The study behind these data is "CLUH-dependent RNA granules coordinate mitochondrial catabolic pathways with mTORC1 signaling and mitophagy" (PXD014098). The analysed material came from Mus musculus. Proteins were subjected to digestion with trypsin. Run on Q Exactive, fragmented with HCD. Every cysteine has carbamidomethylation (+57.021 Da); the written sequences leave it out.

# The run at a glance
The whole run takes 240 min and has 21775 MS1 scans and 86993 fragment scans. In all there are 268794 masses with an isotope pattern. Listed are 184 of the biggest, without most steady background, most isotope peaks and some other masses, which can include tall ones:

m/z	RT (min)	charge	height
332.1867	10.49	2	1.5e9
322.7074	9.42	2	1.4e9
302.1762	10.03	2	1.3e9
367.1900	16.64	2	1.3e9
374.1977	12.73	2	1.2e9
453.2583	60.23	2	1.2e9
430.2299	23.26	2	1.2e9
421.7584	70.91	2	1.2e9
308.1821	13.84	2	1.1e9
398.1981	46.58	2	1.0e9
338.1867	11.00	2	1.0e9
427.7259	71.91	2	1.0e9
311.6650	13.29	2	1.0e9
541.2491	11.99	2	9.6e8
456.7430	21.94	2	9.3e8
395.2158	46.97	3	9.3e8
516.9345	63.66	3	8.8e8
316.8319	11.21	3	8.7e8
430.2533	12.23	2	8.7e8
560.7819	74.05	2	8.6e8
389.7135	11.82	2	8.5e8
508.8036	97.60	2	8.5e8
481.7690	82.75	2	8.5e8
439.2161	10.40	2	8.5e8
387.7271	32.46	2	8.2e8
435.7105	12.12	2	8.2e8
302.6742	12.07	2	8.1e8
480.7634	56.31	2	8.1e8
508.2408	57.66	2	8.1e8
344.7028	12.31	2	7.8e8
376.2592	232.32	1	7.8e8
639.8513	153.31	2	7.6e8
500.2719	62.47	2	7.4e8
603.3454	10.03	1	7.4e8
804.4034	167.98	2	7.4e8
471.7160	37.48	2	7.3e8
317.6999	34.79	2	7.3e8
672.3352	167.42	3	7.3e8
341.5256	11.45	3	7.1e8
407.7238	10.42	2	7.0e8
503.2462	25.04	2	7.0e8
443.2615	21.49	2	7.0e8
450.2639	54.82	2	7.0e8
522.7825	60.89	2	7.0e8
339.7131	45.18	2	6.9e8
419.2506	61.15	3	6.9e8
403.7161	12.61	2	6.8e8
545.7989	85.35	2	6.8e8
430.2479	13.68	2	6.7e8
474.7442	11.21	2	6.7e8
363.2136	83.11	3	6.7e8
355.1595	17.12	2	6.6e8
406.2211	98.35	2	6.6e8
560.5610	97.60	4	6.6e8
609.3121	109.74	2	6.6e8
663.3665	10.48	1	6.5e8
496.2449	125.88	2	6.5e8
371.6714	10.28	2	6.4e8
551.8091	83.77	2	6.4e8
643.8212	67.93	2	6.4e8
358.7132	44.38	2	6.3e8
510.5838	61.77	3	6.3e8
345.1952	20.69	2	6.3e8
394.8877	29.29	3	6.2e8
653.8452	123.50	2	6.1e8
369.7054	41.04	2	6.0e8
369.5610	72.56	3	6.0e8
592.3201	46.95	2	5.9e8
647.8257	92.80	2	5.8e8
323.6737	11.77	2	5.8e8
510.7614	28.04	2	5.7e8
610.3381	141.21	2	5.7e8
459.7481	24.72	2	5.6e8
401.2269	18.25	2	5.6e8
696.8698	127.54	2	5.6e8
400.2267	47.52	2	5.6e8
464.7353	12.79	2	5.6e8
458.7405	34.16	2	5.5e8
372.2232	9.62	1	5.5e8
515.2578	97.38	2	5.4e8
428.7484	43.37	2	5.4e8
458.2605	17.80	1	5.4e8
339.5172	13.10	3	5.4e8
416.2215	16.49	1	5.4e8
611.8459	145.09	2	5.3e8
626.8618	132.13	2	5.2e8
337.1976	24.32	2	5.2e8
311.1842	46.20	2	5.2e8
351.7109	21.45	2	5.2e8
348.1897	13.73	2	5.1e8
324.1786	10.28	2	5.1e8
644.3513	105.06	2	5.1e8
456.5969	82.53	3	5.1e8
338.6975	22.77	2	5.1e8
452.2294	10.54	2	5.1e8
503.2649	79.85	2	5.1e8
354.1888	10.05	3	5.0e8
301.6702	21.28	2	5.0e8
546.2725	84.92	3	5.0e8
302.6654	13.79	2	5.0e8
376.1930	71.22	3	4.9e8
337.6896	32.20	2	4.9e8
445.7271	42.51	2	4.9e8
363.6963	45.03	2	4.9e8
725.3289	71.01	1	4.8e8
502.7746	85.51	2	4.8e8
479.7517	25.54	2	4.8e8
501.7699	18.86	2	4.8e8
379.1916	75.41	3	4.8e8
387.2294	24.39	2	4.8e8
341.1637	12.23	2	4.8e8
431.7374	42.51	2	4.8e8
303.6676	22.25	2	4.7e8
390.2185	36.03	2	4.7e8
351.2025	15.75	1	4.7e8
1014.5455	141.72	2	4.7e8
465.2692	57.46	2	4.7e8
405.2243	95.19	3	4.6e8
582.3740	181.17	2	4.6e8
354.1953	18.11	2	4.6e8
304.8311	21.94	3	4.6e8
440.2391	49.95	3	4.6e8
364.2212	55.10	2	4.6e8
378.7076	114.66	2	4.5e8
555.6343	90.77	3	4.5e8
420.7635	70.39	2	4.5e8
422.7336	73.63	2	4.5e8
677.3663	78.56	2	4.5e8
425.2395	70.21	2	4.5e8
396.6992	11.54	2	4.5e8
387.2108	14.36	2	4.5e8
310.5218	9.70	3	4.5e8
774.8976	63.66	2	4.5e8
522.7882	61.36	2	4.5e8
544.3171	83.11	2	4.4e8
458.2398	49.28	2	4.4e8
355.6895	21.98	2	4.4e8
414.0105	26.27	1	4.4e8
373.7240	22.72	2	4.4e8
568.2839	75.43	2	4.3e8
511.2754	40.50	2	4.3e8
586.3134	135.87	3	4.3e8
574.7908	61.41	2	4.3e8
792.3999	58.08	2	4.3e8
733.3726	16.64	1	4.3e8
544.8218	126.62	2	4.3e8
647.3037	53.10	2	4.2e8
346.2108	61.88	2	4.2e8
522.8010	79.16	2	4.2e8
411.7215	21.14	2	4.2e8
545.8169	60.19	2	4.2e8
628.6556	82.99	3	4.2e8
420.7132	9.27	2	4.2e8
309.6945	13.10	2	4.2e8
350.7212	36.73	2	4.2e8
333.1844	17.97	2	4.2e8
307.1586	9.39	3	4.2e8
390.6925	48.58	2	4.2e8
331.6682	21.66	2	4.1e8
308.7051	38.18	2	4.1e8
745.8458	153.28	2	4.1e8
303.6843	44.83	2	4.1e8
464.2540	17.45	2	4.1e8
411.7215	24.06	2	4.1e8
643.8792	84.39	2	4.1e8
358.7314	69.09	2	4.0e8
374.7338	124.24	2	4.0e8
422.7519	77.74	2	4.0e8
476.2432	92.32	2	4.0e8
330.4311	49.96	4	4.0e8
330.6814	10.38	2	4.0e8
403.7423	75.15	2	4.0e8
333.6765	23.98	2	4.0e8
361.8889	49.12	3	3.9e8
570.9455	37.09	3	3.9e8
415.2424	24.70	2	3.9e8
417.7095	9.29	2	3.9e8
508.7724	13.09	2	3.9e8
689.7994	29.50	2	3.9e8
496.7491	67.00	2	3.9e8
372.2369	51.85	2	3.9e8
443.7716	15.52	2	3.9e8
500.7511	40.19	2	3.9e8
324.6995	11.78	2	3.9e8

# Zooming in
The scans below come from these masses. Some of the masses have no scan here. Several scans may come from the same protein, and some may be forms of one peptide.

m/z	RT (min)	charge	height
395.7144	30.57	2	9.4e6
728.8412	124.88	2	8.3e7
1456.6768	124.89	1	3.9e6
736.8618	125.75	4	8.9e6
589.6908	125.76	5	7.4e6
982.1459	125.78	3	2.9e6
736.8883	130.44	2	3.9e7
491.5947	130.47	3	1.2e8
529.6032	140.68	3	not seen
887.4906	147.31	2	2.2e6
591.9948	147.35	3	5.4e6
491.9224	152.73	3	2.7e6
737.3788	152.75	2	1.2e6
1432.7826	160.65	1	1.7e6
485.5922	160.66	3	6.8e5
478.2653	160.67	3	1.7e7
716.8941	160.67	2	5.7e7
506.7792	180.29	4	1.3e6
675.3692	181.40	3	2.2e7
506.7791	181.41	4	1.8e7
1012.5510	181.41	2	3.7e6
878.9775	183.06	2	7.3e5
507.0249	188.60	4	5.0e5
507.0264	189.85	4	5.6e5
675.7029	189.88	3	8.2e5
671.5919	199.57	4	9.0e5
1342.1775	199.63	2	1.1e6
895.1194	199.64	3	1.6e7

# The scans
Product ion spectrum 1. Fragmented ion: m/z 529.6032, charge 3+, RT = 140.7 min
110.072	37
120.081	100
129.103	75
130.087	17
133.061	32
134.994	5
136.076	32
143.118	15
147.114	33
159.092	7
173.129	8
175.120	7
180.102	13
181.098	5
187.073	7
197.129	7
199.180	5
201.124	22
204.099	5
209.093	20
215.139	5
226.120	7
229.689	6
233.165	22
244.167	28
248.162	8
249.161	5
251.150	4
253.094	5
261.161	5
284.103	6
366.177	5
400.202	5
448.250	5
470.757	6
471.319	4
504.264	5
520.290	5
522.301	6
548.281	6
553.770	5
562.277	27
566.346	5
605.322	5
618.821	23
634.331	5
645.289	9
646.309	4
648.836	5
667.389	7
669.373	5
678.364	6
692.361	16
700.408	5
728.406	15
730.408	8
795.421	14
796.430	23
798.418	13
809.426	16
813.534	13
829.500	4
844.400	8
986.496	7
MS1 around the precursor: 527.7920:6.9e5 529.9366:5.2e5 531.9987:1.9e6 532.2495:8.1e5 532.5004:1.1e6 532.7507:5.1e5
Explained peaks:
133.06,y1+
204.10,y2+
645.29,b6+
986.50,b9+
562.28,b10++
618.82,b11++
692.36,b12++
187.07,y2-NH3+
553.77,b10-NH3++
366.18,int(LDH)
110.07,H immonium
120.08,F immonium
Match: GRDSTQLLDHLFAN, likely

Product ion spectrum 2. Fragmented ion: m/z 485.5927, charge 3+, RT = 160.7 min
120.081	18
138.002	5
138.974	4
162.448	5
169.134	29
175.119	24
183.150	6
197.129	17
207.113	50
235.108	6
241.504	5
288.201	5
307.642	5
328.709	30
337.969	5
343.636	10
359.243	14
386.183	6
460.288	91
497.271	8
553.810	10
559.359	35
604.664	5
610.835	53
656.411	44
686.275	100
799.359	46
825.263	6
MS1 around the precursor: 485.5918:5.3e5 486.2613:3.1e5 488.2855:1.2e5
Explained peaks:
175.12,y1+
288.20,y2+
359.24,y3+
460.29,y4+
559.36,y5+
656.41,y6+
328.71,y6++
497.27,y9++
553.81,y10++
610.84,y11++
235.11,b2+
686.28,b6+
799.36,b7+
207.11,a2+
169.13,int(PV-CO)
197.13,int(PV)
120.08,F immonium
Match: SFNISDIPVTAIR and a sodium ion in place of a proton (+21.982 Da), position not fixed by the fragments, very likely

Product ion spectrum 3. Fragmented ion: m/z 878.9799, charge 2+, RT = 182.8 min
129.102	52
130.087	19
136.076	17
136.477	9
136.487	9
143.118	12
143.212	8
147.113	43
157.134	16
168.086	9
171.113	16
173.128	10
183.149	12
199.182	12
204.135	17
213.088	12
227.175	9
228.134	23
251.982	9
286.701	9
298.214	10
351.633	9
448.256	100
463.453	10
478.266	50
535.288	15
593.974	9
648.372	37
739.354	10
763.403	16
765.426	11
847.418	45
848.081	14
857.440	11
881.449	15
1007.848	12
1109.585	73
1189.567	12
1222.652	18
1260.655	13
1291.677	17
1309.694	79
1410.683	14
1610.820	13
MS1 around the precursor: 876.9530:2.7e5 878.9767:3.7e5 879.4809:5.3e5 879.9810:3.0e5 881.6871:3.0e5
Explained peaks:
147.11,y1+
204.14,y2+
448.26,y4+
535.29,y5+
648.37,y6+
763.40,y7+
1109.59,b10+
1222.65,b11+
1309.69,b12+
129.10,y1-H2O+
130.09,y1-NH3+
1291.68,b12-H2O+
Match: [-17.0265]-QVMQRVGVIDLSPFGK, very likely

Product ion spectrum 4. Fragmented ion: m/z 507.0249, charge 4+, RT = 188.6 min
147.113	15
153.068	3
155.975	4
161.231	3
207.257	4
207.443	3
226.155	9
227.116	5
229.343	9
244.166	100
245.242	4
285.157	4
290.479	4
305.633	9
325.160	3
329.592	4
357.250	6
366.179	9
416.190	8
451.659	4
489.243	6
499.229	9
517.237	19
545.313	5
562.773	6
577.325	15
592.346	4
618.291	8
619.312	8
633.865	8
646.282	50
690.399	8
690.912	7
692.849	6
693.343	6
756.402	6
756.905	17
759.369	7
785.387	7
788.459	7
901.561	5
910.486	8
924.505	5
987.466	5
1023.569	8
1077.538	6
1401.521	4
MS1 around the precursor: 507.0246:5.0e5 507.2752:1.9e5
Explained peaks:
147.11,y1+
244.17,y2+
357.25,y3+
788.46,y7+
901.56,y8+
577.33,y10++
633.87,y11++
690.40,y12++
416.19,b4+
517.24,b5+
646.28,b6+
759.37,b7+
987.47,b9+
562.77,b10++
619.31,b11++
692.85,b12++
785.39,b14++
226.16,y2-H2O+
499.23,b5-H2O+
489.24,a5+
285.16,int(ANV)
366.18,int(LDH)
Match: GRDSTQ[+0.9840]LLDHLFANVIPK, near certain

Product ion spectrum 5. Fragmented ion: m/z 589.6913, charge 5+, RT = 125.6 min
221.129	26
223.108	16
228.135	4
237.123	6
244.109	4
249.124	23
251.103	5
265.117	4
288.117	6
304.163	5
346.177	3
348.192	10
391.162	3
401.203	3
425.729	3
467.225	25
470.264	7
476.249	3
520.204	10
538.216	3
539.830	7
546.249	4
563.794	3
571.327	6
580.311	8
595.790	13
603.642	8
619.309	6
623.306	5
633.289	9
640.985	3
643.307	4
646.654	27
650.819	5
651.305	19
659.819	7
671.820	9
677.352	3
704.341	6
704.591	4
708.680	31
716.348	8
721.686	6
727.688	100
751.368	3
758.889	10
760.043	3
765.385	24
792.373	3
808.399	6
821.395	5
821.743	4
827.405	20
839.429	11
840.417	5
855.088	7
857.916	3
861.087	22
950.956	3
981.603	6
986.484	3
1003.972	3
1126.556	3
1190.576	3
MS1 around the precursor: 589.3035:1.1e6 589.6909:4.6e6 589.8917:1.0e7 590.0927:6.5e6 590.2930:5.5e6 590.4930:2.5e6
Explained peaks:
304.16,y2+
467.23,y3+
580.31,y4+
839.43,y7+
603.64,y14+++
646.65,y15+++
708.68,y16+++
727.69,y17+++
765.39,y18+++
808.40,y19+++
827.41,y20+++
861.09,y21+++
651.31,b6+
346.18,b3-H2O+
633.29,b6-H2O+
623.31,a6+
223.11,int(SY-CO)
237.12,int(YT-CO)
244.11,int(GW)
251.10,int(SY)
265.12,int(YT)
288.12,int(TGE)
401.20,int(TGEL)
Match: ISYTGELGWELYHRREDSATLYER, near certain

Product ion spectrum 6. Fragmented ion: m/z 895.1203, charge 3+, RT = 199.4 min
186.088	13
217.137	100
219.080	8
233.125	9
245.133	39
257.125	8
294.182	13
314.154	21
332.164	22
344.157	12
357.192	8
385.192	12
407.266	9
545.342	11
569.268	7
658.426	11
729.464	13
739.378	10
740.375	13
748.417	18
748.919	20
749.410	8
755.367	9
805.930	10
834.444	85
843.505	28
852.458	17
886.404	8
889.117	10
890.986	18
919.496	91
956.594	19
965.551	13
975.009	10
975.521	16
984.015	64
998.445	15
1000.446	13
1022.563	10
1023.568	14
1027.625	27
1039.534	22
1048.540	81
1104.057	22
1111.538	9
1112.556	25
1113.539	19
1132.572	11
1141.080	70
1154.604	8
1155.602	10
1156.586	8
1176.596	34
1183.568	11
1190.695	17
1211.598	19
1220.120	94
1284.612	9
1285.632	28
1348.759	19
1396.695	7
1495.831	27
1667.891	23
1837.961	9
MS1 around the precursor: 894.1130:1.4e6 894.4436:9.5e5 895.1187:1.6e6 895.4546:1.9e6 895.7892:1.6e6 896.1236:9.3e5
Explained peaks:
545.34,y4+
658.43,y5+
729.46,y6+
843.51,y7+
956.59,y8+
1027.63,y9+
1190.70,y10+
1348.76,y12+
1495.83,y13+
748.42,y13++
805.93,y14++
1667.89,y15+
834.44,y15++
890.99,y16++
919.50,y17++
984.02,y18++
1048.54,y19++
1112.56,y20++
1141.08,y21++
1176.60,y22++
1220.12,y23++
1285.63,y24++
245.13,b2+
332.16,b3+
975.01,y18-H2O++
1039.53,y19-H2O++
1104.06,y20-NH3++
1132.57,y21-NH3++
1211.60,y23-NH3++
314.15,b3-H2O+
385.19,b4-H2O+
217.14,a2+
889.12,precursor-H2O+++
186.09,int(GQ)
219.08,int(MS)
257.13,int(AGQ)
344.16,int(SAGQ)
748.92,y13++ iso1
Match: IMSAGQEEGIGDFGTYALNALRLEK, near certain

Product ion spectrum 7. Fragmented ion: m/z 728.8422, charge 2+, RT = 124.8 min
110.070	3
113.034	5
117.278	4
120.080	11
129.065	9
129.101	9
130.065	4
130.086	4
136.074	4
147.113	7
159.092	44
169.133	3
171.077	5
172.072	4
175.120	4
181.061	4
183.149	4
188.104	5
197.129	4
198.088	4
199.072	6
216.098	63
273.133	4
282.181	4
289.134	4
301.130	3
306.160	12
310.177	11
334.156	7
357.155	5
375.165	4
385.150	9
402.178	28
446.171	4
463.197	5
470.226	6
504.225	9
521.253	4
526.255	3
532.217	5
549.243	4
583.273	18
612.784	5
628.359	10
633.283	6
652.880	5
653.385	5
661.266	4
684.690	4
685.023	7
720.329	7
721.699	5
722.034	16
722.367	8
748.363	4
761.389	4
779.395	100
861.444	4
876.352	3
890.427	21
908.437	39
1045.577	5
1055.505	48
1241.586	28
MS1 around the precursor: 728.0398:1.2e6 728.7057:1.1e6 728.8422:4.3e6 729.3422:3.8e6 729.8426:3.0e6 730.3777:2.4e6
Explained peaks:
147.11,y1+
310.18,y2+
526.26,y4+
583.27,y5+
779.40,y7+
908.44,y8+
1055.51,y9+
1241.59,y10+
216.10,b2+
402.18,b3+
549.24,b4+
129.10,y1-H2O+
130.09,y1-NH3+
761.39,y7-H2O+
890.43,y8-H2O+
612.78,y10-NH3++
198.09,b2-H2O+
199.07,b2-NH3+
385.15,b3-NH3+
532.22,b4-NH3+
661.27,b5-NH3+
188.10,a2+
521.25,a4+
720.33,precursor-NH3++
169.13,int(PV-CO)
197.13,int(PV)
273.13,int(NW-CO)
301.13,int(NW)
306.16,int(WF-CO)
334.16,int(WF)
463.20,int(WFE)
470.23,int(PVGSE)
120.08,F immonium
136.07,Y immonium
159.09,W immonium
Match: TNWFEPVGSEYK, near certain

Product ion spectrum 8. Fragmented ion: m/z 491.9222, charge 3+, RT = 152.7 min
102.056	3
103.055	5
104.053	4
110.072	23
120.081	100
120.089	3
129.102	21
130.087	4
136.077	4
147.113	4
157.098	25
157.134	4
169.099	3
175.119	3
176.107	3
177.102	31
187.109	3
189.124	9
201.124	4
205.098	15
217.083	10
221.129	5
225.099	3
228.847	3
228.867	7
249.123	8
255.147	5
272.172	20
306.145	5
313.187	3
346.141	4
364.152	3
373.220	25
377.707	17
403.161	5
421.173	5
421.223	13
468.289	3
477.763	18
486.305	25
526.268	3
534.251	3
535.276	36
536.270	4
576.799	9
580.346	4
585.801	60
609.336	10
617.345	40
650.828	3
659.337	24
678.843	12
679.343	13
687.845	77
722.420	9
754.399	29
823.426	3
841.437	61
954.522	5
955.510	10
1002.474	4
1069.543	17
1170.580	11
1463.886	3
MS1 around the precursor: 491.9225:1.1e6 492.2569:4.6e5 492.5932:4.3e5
Explained peaks:
175.12,y1+
272.17,y2+
373.22,y3+
486.31,y4+
617.35,y5+
754.40,y6+
377.71,y6++
841.44,y7+
421.22,y7++
954.52,y8+
477.76,y8++
1069.54,y9+
535.28,y9++
585.80,y10++
659.34,y11++
687.85,y12++
157.10,b2+
255.15,y2-NH3+
468.29,y4-H2O+
823.43,y7-H2O+
526.27,y9-H2O++
576.80,y10-H2O++
650.83,y11-NH3++
678.84,y12-H2O++
129.10,a2+
177.10,int(GF-CO)
201.12,int(IS)
205.10,int(GF)
217.08,int(TN[+0.9840])
221.13,int(FT-CO)
225.10,int(SH)
249.12,int(FT)
306.15,int(GFT)
346.14,int(FTN[+0.9840]-H2O)
364.15,int(FTN[+0.9840])
421.17,int(GFTN[+0.9840])
104.05,M immonium
110.07,H immonium
120.08,F immonium
679.34,y12-H2O++ iso1
Match: VGFTN[+0.9840]ISHMLTPR, near certain

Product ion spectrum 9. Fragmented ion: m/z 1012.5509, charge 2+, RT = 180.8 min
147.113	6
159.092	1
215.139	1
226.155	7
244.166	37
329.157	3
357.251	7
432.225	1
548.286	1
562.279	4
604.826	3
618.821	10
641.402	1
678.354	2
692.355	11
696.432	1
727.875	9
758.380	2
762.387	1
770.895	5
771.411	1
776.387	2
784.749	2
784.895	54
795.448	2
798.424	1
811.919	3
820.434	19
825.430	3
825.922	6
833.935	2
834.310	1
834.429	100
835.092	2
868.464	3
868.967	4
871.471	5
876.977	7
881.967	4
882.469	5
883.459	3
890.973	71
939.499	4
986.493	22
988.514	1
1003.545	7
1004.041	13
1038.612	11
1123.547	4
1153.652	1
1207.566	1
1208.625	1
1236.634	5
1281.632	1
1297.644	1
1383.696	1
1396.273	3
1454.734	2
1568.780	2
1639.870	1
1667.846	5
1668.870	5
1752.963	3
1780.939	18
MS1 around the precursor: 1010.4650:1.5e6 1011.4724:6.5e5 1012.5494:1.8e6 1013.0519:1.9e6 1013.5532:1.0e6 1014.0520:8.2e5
Compared with scan 4, the neutral mass is about 0.98 Da lighter. The peaks in common include that scan's y1+, y2+ and y3+. Moved by the same mass, divided by the ion's charge: scan 4's b7+ to 758.38, b9+ to 986.49, b10++ to 562.28, b11++ to 618.82, b12++ to 692.36.
Explained peaks:
147.11,y1+
244.17,y2+
357.25,y3+
641.40,y6+
1038.61,y9+
329.16,b3+
758.38,b7+
871.47,b8+
986.49,b9+
1123.55,b10+
562.28,b10++
1236.63,b11+
618.82,b11++
1383.70,b12+
692.36,b12++
1454.73,b13+
727.88,b13++
1568.78,b14+
784.90,b14++
1667.85,b15+
834.43,b15++
1780.94,b16+
890.97,b16++
939.50,b17++
226.16,y2-H2O+
776.39,b14-NH3++
825.43,b15-H2O++
825.92,b15-NH3++
881.97,b16-H2O++
1003.55,precursor-H2O++
1004.04,precursor-NH3++
432.23,int(FANV)
882.47,b16-H2O++ iso1
Match: GRDSTQLLDHLFANVIPK, near certain

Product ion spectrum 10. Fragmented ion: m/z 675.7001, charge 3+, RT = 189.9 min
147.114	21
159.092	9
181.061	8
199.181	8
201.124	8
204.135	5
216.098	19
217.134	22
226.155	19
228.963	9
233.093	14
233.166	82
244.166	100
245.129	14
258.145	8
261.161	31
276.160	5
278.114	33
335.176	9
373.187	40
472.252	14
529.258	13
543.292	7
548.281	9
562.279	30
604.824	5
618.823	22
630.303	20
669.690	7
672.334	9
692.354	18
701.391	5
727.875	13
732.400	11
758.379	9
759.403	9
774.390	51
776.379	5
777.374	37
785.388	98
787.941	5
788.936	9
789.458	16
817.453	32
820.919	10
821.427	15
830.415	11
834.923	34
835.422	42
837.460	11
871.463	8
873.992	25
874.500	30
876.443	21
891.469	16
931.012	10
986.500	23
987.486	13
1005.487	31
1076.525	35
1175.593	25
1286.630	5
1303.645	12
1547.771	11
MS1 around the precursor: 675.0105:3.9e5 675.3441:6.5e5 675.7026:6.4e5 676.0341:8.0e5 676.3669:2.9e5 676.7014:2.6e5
The same neutral mass as scan 4, in a different charge state. A modification may sit on another residue here, which would move the fragments between the two sites. Shared peaks include that scan's b14++, y1+ and y2+.
Explained peaks:
147.11,y1+
244.17,y2+
789.46,y7+
758.38,b7+
871.46,b8+
986.50,b9+
562.28,b10++
618.82,b11++
692.35,b12++
727.88,b13++
785.39,b14++
834.92,b15++
891.47,b16++
226.16,y2-H2O+
776.38,b14-H2O++
669.69,precursor-H2O+++
835.42,b15++ iso1
Match: GRDSTQLLDHLFAN[+0.9840]VIPK, near certain

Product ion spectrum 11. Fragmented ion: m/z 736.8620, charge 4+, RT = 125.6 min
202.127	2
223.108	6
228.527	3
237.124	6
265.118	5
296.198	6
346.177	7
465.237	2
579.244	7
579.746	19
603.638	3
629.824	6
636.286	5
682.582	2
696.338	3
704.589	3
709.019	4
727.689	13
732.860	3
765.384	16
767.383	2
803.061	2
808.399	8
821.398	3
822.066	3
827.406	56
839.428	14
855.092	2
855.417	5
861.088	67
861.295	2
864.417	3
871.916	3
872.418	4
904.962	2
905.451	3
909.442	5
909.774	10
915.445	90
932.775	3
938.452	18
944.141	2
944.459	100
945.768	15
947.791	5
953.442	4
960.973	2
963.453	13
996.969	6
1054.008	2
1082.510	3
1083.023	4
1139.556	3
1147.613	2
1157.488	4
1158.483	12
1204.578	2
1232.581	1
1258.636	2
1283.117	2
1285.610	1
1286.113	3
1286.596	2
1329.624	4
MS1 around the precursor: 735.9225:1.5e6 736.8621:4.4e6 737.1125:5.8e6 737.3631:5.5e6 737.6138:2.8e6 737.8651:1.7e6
The same neutral mass as scan 5, in a different charge state and at about the same time. Recurring here: that scan's y7+, y14+++, y17+++, y18+++, y19+++, y20+++ and y21+++.
Explained peaks:
839.43,y7+
904.96,y14++
603.64,y14+++
727.69,y17+++
765.38,y18+++
808.40,y19+++
827.41,y20+++
861.09,y21+++
915.45,y22+++
944.46,y23+++
465.24,b4+
960.97,y15-NH3++
1054.01,y16-NH3++
1082.51,y17-NH3++
346.18,b3-H2O+
237.12,int(YT-CO)
265.12,int(YT)
Match: ISYTGELGWELYHRREDSATLYER, very likely

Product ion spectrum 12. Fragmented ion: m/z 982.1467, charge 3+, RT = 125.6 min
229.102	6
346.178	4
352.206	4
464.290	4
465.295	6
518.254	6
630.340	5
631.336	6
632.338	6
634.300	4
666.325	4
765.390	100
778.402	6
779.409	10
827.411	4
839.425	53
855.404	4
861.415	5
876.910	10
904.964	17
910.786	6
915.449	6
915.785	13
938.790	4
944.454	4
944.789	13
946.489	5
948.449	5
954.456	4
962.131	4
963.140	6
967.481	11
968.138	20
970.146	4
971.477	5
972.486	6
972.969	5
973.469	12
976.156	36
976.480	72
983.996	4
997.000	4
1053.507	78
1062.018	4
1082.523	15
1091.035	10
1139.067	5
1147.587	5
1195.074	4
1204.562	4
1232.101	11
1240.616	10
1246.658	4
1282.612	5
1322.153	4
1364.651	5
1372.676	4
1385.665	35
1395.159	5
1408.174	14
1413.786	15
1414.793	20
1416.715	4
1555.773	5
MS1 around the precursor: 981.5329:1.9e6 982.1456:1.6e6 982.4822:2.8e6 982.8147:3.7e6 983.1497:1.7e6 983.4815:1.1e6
Same neutral mass as scan 11, at another charge and at about the same time. Shared peaks include scan 11's y7+, y14++, y22+++ and y23+++.
Explained peaks:
839.43,y7+
954.46,y8+
904.96,y14++
1091.04,y17++
1147.59,y18++
1240.62,y20++
1372.68,y22++
915.45,y22+++
944.45,y23+++
1053.51,b17++
1385.67,b23++
1082.52,y17-NH3++
1139.07,y18-NH3++
1232.10,y20-NH3++
1282.61,y21-NH3++
346.18,b3-H2O+
976.16,precursor-H2O+++
976.48,precursor-NH3+++
915.79,y22+++ iso1
944.79,y23+++ iso1
Match: ISYTGELGWELYHRREDSATLYER, very likely

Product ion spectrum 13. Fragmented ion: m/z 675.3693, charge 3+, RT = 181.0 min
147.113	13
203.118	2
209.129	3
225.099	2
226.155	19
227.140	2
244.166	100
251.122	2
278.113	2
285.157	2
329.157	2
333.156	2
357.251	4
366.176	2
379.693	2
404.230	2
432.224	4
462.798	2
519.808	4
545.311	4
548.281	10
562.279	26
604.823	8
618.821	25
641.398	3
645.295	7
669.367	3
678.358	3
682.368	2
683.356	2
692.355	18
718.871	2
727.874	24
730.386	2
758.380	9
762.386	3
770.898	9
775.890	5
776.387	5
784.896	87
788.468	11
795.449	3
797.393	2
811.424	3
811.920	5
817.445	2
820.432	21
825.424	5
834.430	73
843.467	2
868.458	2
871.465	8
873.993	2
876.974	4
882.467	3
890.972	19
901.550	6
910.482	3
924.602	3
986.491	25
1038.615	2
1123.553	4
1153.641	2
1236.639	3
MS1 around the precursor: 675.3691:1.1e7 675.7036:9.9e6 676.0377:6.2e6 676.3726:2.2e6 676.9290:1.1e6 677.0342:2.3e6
The same neutral mass as scan 9, in a different charge state and at about the same time. The peaks in common include that scan's b14++, b15++, b16++, y1+, y2+, y3+, y6+ and y9+.
Explained peaks:
147.11,y1+
244.17,y2+
357.25,y3+
641.40,y6+
788.47,y7+
901.55,y8+
1038.62,y9+
519.81,y9++
1153.64,y10+
329.16,b3+
645.30,b6+
758.38,b7+
379.69,b7++
871.47,b8+
986.49,b9+
1123.55,b10+
562.28,b10++
1236.64,b11+
618.82,b11++
692.36,b12++
727.87,b13++
784.90,b14++
834.43,b15++
890.97,b16++
226.16,y2-H2O+
227.14,y2-NH3+
683.36,b12-H2O++
718.87,b13-H2O++
775.89,b14-H2O++
776.39,b14-NH3++
825.42,b15-H2O++
882.47,b16-NH3++
730.39,a7+
843.47,a8+
669.37,precursor-H2O+++
285.16,int(ANV)
333.16,int(FAN)
366.18,int(LDH)
432.22,int(FANV)
Match: GRDSTQLLDHLFANVIPK, near certain

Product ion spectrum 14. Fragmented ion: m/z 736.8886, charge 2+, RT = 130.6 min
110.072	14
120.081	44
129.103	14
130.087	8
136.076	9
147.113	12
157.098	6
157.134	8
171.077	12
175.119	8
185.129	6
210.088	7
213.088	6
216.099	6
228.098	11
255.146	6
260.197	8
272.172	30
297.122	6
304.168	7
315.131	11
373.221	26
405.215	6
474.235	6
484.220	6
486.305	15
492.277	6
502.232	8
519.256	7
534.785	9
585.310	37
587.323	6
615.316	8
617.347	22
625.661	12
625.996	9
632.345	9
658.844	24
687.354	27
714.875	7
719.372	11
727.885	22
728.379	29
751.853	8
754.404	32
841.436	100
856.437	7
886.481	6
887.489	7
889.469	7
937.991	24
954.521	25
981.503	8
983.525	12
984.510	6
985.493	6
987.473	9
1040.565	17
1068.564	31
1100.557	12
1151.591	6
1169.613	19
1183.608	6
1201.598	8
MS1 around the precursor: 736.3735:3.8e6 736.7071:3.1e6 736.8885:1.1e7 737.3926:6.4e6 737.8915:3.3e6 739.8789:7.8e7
Compared with scan 8, the neutral mass is about 0.98 Da lighter. Shared peaks include that scan's y1+, y2+, y3+, y4+, y5+, y6+, y7+ and y8+. Shifted by that mass, divided by the ion's charge: that scan's y9+ to 1068.56, y9++ to 534.79, y10++ to 585.31, y11++ to 658.84, y12++ to 687.35.
Explained peaks:
175.12,y1+
272.17,y2+
373.22,y3+
486.31,y4+
617.35,y5+
754.40,y6+
841.44,y7+
954.52,y8+
1068.56,y9+
534.79,y9++
1169.61,y10+
585.31,y10++
658.84,y11++
687.35,y12++
157.10,b2+
304.17,b3+
405.22,b4+
519.26,b5+
632.35,b6+
719.37,b7+
856.44,b8+
987.47,b9+
1100.56,b10+
1201.60,b11+
255.15,y2-NH3+
1151.59,y10-H2O+
502.23,b5-NH3+
615.32,b6-NH3+
129.10,a2+
727.89,precursor-H2O++
728.38,precursor-NH3++
216.10,int(TN)
110.07,H immonium
120.08,F immonium
Match: VGFTNISHMLTPR, near certain

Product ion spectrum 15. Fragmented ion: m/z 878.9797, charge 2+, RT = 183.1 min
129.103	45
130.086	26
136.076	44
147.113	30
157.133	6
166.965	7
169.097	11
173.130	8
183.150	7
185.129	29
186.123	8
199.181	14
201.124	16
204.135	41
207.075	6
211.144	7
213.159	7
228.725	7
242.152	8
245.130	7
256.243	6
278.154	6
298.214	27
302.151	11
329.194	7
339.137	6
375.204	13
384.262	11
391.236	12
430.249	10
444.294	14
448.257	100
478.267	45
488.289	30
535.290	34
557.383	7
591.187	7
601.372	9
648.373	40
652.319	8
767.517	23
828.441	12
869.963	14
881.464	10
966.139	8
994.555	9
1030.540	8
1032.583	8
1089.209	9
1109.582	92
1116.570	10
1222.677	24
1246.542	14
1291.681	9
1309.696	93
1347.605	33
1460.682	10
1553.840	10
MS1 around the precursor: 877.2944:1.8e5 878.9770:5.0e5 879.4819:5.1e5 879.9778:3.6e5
Same precursor as scan 3 and at about the same time. Shared peaks include scan 3's b10+, b11+, b12+, y1+, y2+, y4+, y5+ and y6+.
Explained peaks:
147.11,y1+
204.14,y2+
448.26,y4+
535.29,y5+
648.37,y6+
1032.58,y10+
881.46,b8+
994.56,b9+
1109.58,b10+
1222.68,b11+
1309.70,b12+
1553.84,b14+
129.10,y1-H2O+
130.09,y1-NH3+
186.12,y2-H2O+
430.25,y4-H2O+
1291.68,b12-H2O+
869.96,precursor-H2O++
173.13,int(LS-CO)
201.12,int(LS)
213.16,int(VI)
245.13,int(PF)
302.15,int(PFG)
Match: [-17.0265]-QVMQRVGVIDLSPFGK, near certain

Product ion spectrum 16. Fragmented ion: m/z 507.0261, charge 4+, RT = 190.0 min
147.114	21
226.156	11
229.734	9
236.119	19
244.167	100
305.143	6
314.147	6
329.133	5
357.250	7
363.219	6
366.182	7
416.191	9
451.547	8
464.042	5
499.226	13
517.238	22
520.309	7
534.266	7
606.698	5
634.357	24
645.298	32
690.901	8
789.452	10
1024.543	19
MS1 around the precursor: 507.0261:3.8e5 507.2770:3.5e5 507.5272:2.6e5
The same neutral mass as scan 10, in a different charge state and at about the same time. Shared peaks include that scan's y1+, y2+ and y7+.
Explained peaks:
147.11,y1+
244.17,y2+
357.25,y3+
789.45,y7+
634.36,y11++
690.90,y12++
416.19,b4+
517.24,b5+
645.30,b6+
226.16,y2-H2O+
499.23,b5-H2O+
314.15,b6-H2O++
Match: GRDSTQLLDHLFAN[+0.9840]VIPK, very likely

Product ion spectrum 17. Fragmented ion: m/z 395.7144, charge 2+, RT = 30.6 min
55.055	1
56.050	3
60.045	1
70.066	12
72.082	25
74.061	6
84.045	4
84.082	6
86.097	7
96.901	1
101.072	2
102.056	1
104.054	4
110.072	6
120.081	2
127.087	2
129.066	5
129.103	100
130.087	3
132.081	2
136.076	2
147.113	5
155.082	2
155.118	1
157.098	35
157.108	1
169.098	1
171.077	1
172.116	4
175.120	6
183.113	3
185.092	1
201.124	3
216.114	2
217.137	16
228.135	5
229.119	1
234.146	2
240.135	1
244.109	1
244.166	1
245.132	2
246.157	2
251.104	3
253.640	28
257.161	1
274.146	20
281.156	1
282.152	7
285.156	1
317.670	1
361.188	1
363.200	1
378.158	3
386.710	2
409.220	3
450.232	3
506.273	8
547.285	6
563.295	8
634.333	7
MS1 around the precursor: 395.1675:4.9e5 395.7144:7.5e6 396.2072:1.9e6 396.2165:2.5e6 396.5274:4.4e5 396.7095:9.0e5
Explained peaks:
175.12,y1+
246.16,y2+
409.22,y3+
506.27,y4+
253.64,y4++
563.30,y5+
282.15,y5++
634.33,y6+
317.67,y6++
157.10,b2+
228.14,b3+
285.16,b4+
157.11,y1-H2O+
129.10,a2+
257.16,a4+
386.71,precursor-H2O++
101.07,int(AG-CO)
127.09,int(GP-CO)
129.07,int(AG)
155.08,int(GP)
70.07,P immonium
72.08,V immonium
136.08,Y immonium
Match: GVAGPYAR, near certain

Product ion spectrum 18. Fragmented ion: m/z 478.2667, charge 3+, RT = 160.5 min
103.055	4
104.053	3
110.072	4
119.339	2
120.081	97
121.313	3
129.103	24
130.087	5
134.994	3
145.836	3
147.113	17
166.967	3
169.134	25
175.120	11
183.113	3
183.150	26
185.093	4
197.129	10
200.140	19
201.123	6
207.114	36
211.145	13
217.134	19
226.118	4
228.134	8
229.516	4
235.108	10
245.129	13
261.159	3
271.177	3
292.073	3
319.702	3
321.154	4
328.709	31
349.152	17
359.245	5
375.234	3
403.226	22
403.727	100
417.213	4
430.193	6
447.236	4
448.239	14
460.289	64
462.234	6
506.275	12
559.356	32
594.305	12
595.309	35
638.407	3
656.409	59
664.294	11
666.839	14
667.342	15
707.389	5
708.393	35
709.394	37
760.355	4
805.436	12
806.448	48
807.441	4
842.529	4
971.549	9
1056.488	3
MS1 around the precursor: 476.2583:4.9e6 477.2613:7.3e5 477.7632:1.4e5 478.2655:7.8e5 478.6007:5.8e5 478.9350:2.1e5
Relative to scan 2, this peptide measures about 21.98 Da lighter. Recurring here: scan 2's b2+, y1+, y3+, y4+, y5+, y6+ and y6++. Moved by the same mass: scan 2's b6+ to 664.29.
Explained peaks:
175.12,y1+
359.25,y3+
460.29,y4+
559.36,y5+
656.41,y6+
328.71,y6++
971.55,y9+
235.11,b2+
349.15,b3+
462.23,b4+
664.29,b6+
271.18,y2-NH3+
638.41,y6-H2O+
319.70,y6-H2O++
760.36,b7-NH3+
207.11,a2+
321.15,a3+
430.19,int(NISD)
120.08,F immonium
Match: SFNISDIPVTAIR, near certain

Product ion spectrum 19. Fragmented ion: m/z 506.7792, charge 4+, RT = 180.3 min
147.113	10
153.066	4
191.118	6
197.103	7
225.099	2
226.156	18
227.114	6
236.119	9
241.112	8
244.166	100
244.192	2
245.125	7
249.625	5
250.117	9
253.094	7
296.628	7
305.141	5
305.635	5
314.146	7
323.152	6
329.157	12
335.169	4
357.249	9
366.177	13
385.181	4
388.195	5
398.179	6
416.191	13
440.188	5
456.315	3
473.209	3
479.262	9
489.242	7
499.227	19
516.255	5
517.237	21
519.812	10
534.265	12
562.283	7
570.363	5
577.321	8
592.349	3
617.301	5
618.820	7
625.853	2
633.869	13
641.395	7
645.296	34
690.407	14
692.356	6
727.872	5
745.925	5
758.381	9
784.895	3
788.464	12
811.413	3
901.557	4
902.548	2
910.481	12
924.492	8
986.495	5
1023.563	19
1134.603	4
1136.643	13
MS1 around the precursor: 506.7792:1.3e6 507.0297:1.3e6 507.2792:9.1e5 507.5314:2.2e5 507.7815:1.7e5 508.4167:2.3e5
The same neutral mass as scan 9, at another charge. Shared peaks include that scan's b11++, b12++, b13++, b14++, y1+, y2+, y3+ and y6+.
Explained peaks:
147.11,y1+
244.17,y2+
357.25,y3+
456.32,y4+
570.36,y5+
641.40,y6+
788.46,y7+
901.56,y8+
519.81,y9++
577.32,y10++
633.87,y11++
690.41,y12++
329.16,b3+
416.19,b4+
517.24,b5+
645.30,b6+
323.15,b6++
758.38,b7+
986.50,b9+
562.28,b10++
618.82,b11++
692.36,b12++
727.87,b13++
784.90,b14++
226.16,y2-H2O+
745.93,y13-NH3++
197.10,b2-NH3+
398.18,b4-H2O+
499.23,b5-H2O+
250.12,b5-H2O++
314.15,b6-H2O++
388.20,a4+
489.24,a5+
617.30,a6+
225.10,int(DH-CO)
253.09,int(DH)
366.18,int(LDH)
479.26,int(LLDH)
Match: GRDSTQLLDHLFANVIPK, near certain

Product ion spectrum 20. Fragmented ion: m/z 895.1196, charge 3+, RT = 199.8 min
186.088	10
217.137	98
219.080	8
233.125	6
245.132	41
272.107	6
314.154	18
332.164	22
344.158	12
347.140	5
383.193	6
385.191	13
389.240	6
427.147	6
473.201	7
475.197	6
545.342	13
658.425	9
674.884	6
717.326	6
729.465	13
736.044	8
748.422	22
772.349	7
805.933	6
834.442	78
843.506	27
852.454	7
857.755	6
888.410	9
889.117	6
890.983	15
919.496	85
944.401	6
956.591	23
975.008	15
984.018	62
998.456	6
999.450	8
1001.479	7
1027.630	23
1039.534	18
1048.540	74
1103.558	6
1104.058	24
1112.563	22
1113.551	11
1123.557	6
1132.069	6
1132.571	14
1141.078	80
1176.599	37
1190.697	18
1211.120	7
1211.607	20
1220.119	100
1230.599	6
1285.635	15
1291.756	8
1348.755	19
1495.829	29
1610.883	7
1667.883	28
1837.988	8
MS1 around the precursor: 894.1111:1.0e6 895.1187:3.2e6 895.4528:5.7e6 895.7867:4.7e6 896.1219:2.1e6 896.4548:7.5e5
Same precursor as scan 6 and at about the same time. Recurring here: scan 6's y17++, y18++, y19++, y20++, y21++, y22++, y23++ and y24++.
Explained peaks:
389.24,y3+
545.34,y4+
658.43,y5+
729.47,y6+
843.51,y7+
956.59,y8+
1027.63,y9+
1190.70,y10+
1348.76,y12+
674.88,y12++
1495.83,y13+
748.42,y13++
805.93,y14++
1667.88,y15+
834.44,y15++
890.98,y16++
1837.99,y17+
919.50,y17++
984.02,y18++
1048.54,y19++
1112.56,y20++
1141.08,y21++
1176.60,y22++
1220.12,y23++
1285.64,y24++
245.13,b2+
332.16,b3+
717.33,b7+
975.01,y18-H2O++
1039.53,y19-H2O++
1103.56,y20-H2O++
1104.06,y20-NH3++
1132.07,y21-H2O++
1132.57,y21-NH3++
1211.12,y23-H2O++
1211.61,y23-NH3++
314.15,b3-H2O+
385.19,b4-H2O+
998.46,b10-H2O+
999.45,b10-NH3+
217.14,a2+
889.12,precursor-H2O+++
186.09,int(GQ)
219.08,int(MS)
344.16,int(SAGQ)
347.14,int(MSAG)
Match: IMSAGQEEGIGDFGTYALNALRLEK, near certain

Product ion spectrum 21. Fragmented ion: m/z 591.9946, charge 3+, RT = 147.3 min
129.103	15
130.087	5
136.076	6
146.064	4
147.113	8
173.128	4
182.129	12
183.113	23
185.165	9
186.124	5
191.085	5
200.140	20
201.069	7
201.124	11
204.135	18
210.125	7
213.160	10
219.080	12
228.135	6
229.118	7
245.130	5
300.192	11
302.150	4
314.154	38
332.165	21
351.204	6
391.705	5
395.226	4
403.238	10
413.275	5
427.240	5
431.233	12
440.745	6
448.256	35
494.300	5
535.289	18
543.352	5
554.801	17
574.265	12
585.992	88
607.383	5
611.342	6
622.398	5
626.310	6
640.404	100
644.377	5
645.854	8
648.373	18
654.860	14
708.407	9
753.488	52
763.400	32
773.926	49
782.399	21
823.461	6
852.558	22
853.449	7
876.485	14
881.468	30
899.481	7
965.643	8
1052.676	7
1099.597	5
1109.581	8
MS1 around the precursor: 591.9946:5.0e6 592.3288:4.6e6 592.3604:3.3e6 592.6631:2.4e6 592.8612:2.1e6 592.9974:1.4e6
Compared with scan 3, this peptide measures about 17.02 Da heavier. Shared peaks include that scan's y1+, y2+, y4+, y5+, y6+ and y7+.
Explained peaks:
147.11,y1+
204.14,y2+
351.20,y3+
448.26,y4+
535.29,y5+
648.37,y6+
763.40,y7+
876.49,y8+
644.38,y12++
708.41,y13++
773.93,y14++
823.46,y15++
228.14,b2+
129.10,y1-H2O+
130.09,y1-NH3+
186.12,y2-H2O+
431.23,y4-NH3+
210.13,b2-H2O+
626.31,b5-NH3+
782.40,b7-NH3+
391.71,b7-NH3++
881.47,b8-NH3+
440.75,b8-H2O++
1109.58,b10-NH3+
554.80,b10-H2O++
611.34,b11-H2O++
654.86,b12-H2O++
200.14,a2+
585.99,precursor-H2O+++
173.13,int(LS-CO)
183.11,int(LS-H2O)
185.17,int(VI-CO)
201.12,int(LS)
213.16,int(VI)
229.12,int(ID)
245.13,int(PF)
302.15,int(PFG)
Match: QVMQRVGVIDLSPFGK, near certain
Probable co-eluting peptide: MSLVLPPTVVK, charge 2, m/z 592.36; its peaks: b2+ 219.08, b3+ 332.17, y5+ 543.35, y6+ 640.40, y7+ 753.49, y8+ 852.56, y9+ 965.64, y10+ 1052.68

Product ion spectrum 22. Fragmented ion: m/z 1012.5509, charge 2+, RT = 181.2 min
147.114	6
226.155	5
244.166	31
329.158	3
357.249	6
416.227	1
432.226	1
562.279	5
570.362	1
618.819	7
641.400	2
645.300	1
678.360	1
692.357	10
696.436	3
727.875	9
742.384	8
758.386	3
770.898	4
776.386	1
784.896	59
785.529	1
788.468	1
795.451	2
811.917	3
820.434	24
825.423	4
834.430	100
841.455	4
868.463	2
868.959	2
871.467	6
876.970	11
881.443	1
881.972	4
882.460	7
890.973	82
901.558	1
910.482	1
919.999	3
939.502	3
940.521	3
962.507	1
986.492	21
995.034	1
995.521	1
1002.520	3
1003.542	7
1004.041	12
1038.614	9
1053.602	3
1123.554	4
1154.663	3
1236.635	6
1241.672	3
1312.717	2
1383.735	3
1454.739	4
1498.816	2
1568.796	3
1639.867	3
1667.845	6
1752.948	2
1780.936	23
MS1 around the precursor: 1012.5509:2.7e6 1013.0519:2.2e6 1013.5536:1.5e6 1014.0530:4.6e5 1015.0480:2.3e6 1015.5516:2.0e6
Same precursor as scan 9 and at about the same time. The peaks in common include scan 9's b16+, b16++, b17++, y1+, y2+, y3+, y6+ and y9+.
Explained peaks:
147.11,y1+
244.17,y2+
357.25,y3+
570.36,y5+
641.40,y6+
788.47,y7+
901.56,y8+
1038.61,y9+
329.16,b3+
645.30,b6+
758.39,b7+
871.47,b8+
986.49,b9+
1123.55,b10+
562.28,b10++
1236.64,b11+
618.82,b11++
692.36,b12++
1454.74,b13+
727.88,b13++
1568.80,b14+
784.90,b14++
1667.85,b15+
834.43,b15++
1780.94,b16+
890.97,b16++
939.50,b17++
226.16,y2-H2O+
776.39,b14-NH3++
825.42,b15-H2O++
881.97,b16-H2O++
882.46,b16-NH3++
1639.87,a15+
1752.95,a16+
1003.54,precursor-H2O++
1004.04,precursor-NH3++
432.23,int(FANV)
Match: GRDSTQLLDHLFANVIPK, near certain

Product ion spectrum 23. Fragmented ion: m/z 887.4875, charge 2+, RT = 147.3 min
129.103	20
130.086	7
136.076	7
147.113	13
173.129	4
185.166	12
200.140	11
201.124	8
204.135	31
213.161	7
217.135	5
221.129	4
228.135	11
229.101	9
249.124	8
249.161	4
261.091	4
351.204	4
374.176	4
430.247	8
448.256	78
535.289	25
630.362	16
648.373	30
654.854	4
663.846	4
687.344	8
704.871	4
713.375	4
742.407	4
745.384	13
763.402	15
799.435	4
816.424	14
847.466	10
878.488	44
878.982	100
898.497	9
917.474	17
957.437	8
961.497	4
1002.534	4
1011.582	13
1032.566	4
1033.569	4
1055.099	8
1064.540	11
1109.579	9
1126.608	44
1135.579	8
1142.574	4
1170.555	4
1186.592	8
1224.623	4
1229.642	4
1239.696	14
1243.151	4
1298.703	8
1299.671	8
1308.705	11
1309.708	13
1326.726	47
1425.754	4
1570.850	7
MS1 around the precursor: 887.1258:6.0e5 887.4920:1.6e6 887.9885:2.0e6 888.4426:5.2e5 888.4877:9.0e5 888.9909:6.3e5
The same neutral mass as scan 21, in a different charge state and at about the same time. The peaks in common include scan 21's b2+, y1+, y2+, y3+, y4+, y5+, y6+ and y7+.
Explained peaks:
147.11,y1+
204.14,y2+
351.20,y3+
448.26,y4+
535.29,y5+
648.37,y6+
763.40,y7+
228.14,b2+
742.41,b6+
799.44,b7+
898.50,b8+
1011.58,b9+
1126.61,b10+
1239.70,b11+
1326.73,b12+
1570.85,b14+
129.10,y1-H2O+
130.09,y1-NH3+
430.25,y4-H2O+
630.36,y6-H2O+
745.38,y7-H2O+
1109.58,b10-NH3+
1308.71,b12-H2O+
1309.71,b12-NH3+
200.14,a2+
878.49,precursor-H2O++
878.98,precursor-NH3++
173.13,int(LS-CO)
185.17,int(VI-CO)
201.12,int(LS)
213.16,int(VI)
Match: QVMQRVGVIDLSPFGK, near certain

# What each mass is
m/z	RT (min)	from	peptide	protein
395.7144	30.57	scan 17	GVAGPYAR	Dmgdh
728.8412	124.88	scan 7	TNWFEPVGSEYK	Dmgdh
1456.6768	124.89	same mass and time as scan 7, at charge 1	TNWFEPVGSEYK	Dmgdh
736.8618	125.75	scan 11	ISYTGELGWELYHRREDSATLYER	Dmgdh
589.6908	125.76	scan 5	ISYTGELGWELYHRREDSATLYER	Dmgdh
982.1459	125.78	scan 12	ISYTGELGWELYHRREDSATLYER	Dmgdh
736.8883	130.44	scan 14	VGFTNISHMLTPR	Dmgdh
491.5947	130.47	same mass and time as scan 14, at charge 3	VGFTNISHMLTPR	Dmgdh
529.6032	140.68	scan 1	GRDSTQLLDHLFAN (uncertain)	Dmgdh, if the peptide is right
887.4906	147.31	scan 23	QVMQRVGVIDLSPFGK	Dmgdh
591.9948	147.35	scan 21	QVMQRVGVIDLSPFGK	Dmgdh
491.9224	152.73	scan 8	VGFTN[+0.9840]ISHMLTPR	Dmgdh
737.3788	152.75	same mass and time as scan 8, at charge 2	VGFTN[+0.9840]ISHMLTPR	Dmgdh
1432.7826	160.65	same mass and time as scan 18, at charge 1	SFNISDIPVTAIR	Dmgdh
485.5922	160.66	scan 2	SFNISDIPVTAIR + a sodium ion in place of a proton (+21.982 Da) (site open)	Dmgdh
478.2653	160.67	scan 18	SFNISDIPVTAIR	Dmgdh
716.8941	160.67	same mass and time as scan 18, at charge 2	SFNISDIPVTAIR	Dmgdh
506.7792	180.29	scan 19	GRDSTQLLDHLFANVIPK	Dmgdh
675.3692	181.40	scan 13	GRDSTQLLDHLFANVIPK	Dmgdh
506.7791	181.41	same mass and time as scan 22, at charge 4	GRDSTQLLDHLFANVIPK	Dmgdh
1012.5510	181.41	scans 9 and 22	GRDSTQLLDHLFANVIPK	Dmgdh
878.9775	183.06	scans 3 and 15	[-17.0265]-QVMQRVGVIDLSPFGK	Dmgdh
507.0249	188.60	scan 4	GRDSTQ[+0.9840]LLDHLFANVIPK	Dmgdh
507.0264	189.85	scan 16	GRDSTQLLDHLFAN[+0.9840]VIPK	Dmgdh
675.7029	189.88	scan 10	GRDSTQLLDHLFAN[+0.9840]VIPK	Dmgdh
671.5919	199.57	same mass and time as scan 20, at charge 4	IMSAGQEEGIGDFGTYALNALRLEK	Dmgdh
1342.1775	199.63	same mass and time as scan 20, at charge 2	IMSAGQEEGIGDFGTYALNALRLEK	Dmgdh
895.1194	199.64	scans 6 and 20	IMSAGQEEGIGDFGTYALNALRLEK	Dmgdh

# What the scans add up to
- Scans 2, 3, 4, 5, 6, 7, 8, 9, 10, 11, 12, 13, 14, 15, 16, 17, 18, 19, 20, 21, 22 and 23: 8 peptides of Dimethylglycine dehydrogenase, mitochondrial (Dmgdh, Q9DBT9). These scans cover residues 505-532, 537-567, 624-631 and 654-715 of its 869 residues. Scan 1 may belong here too.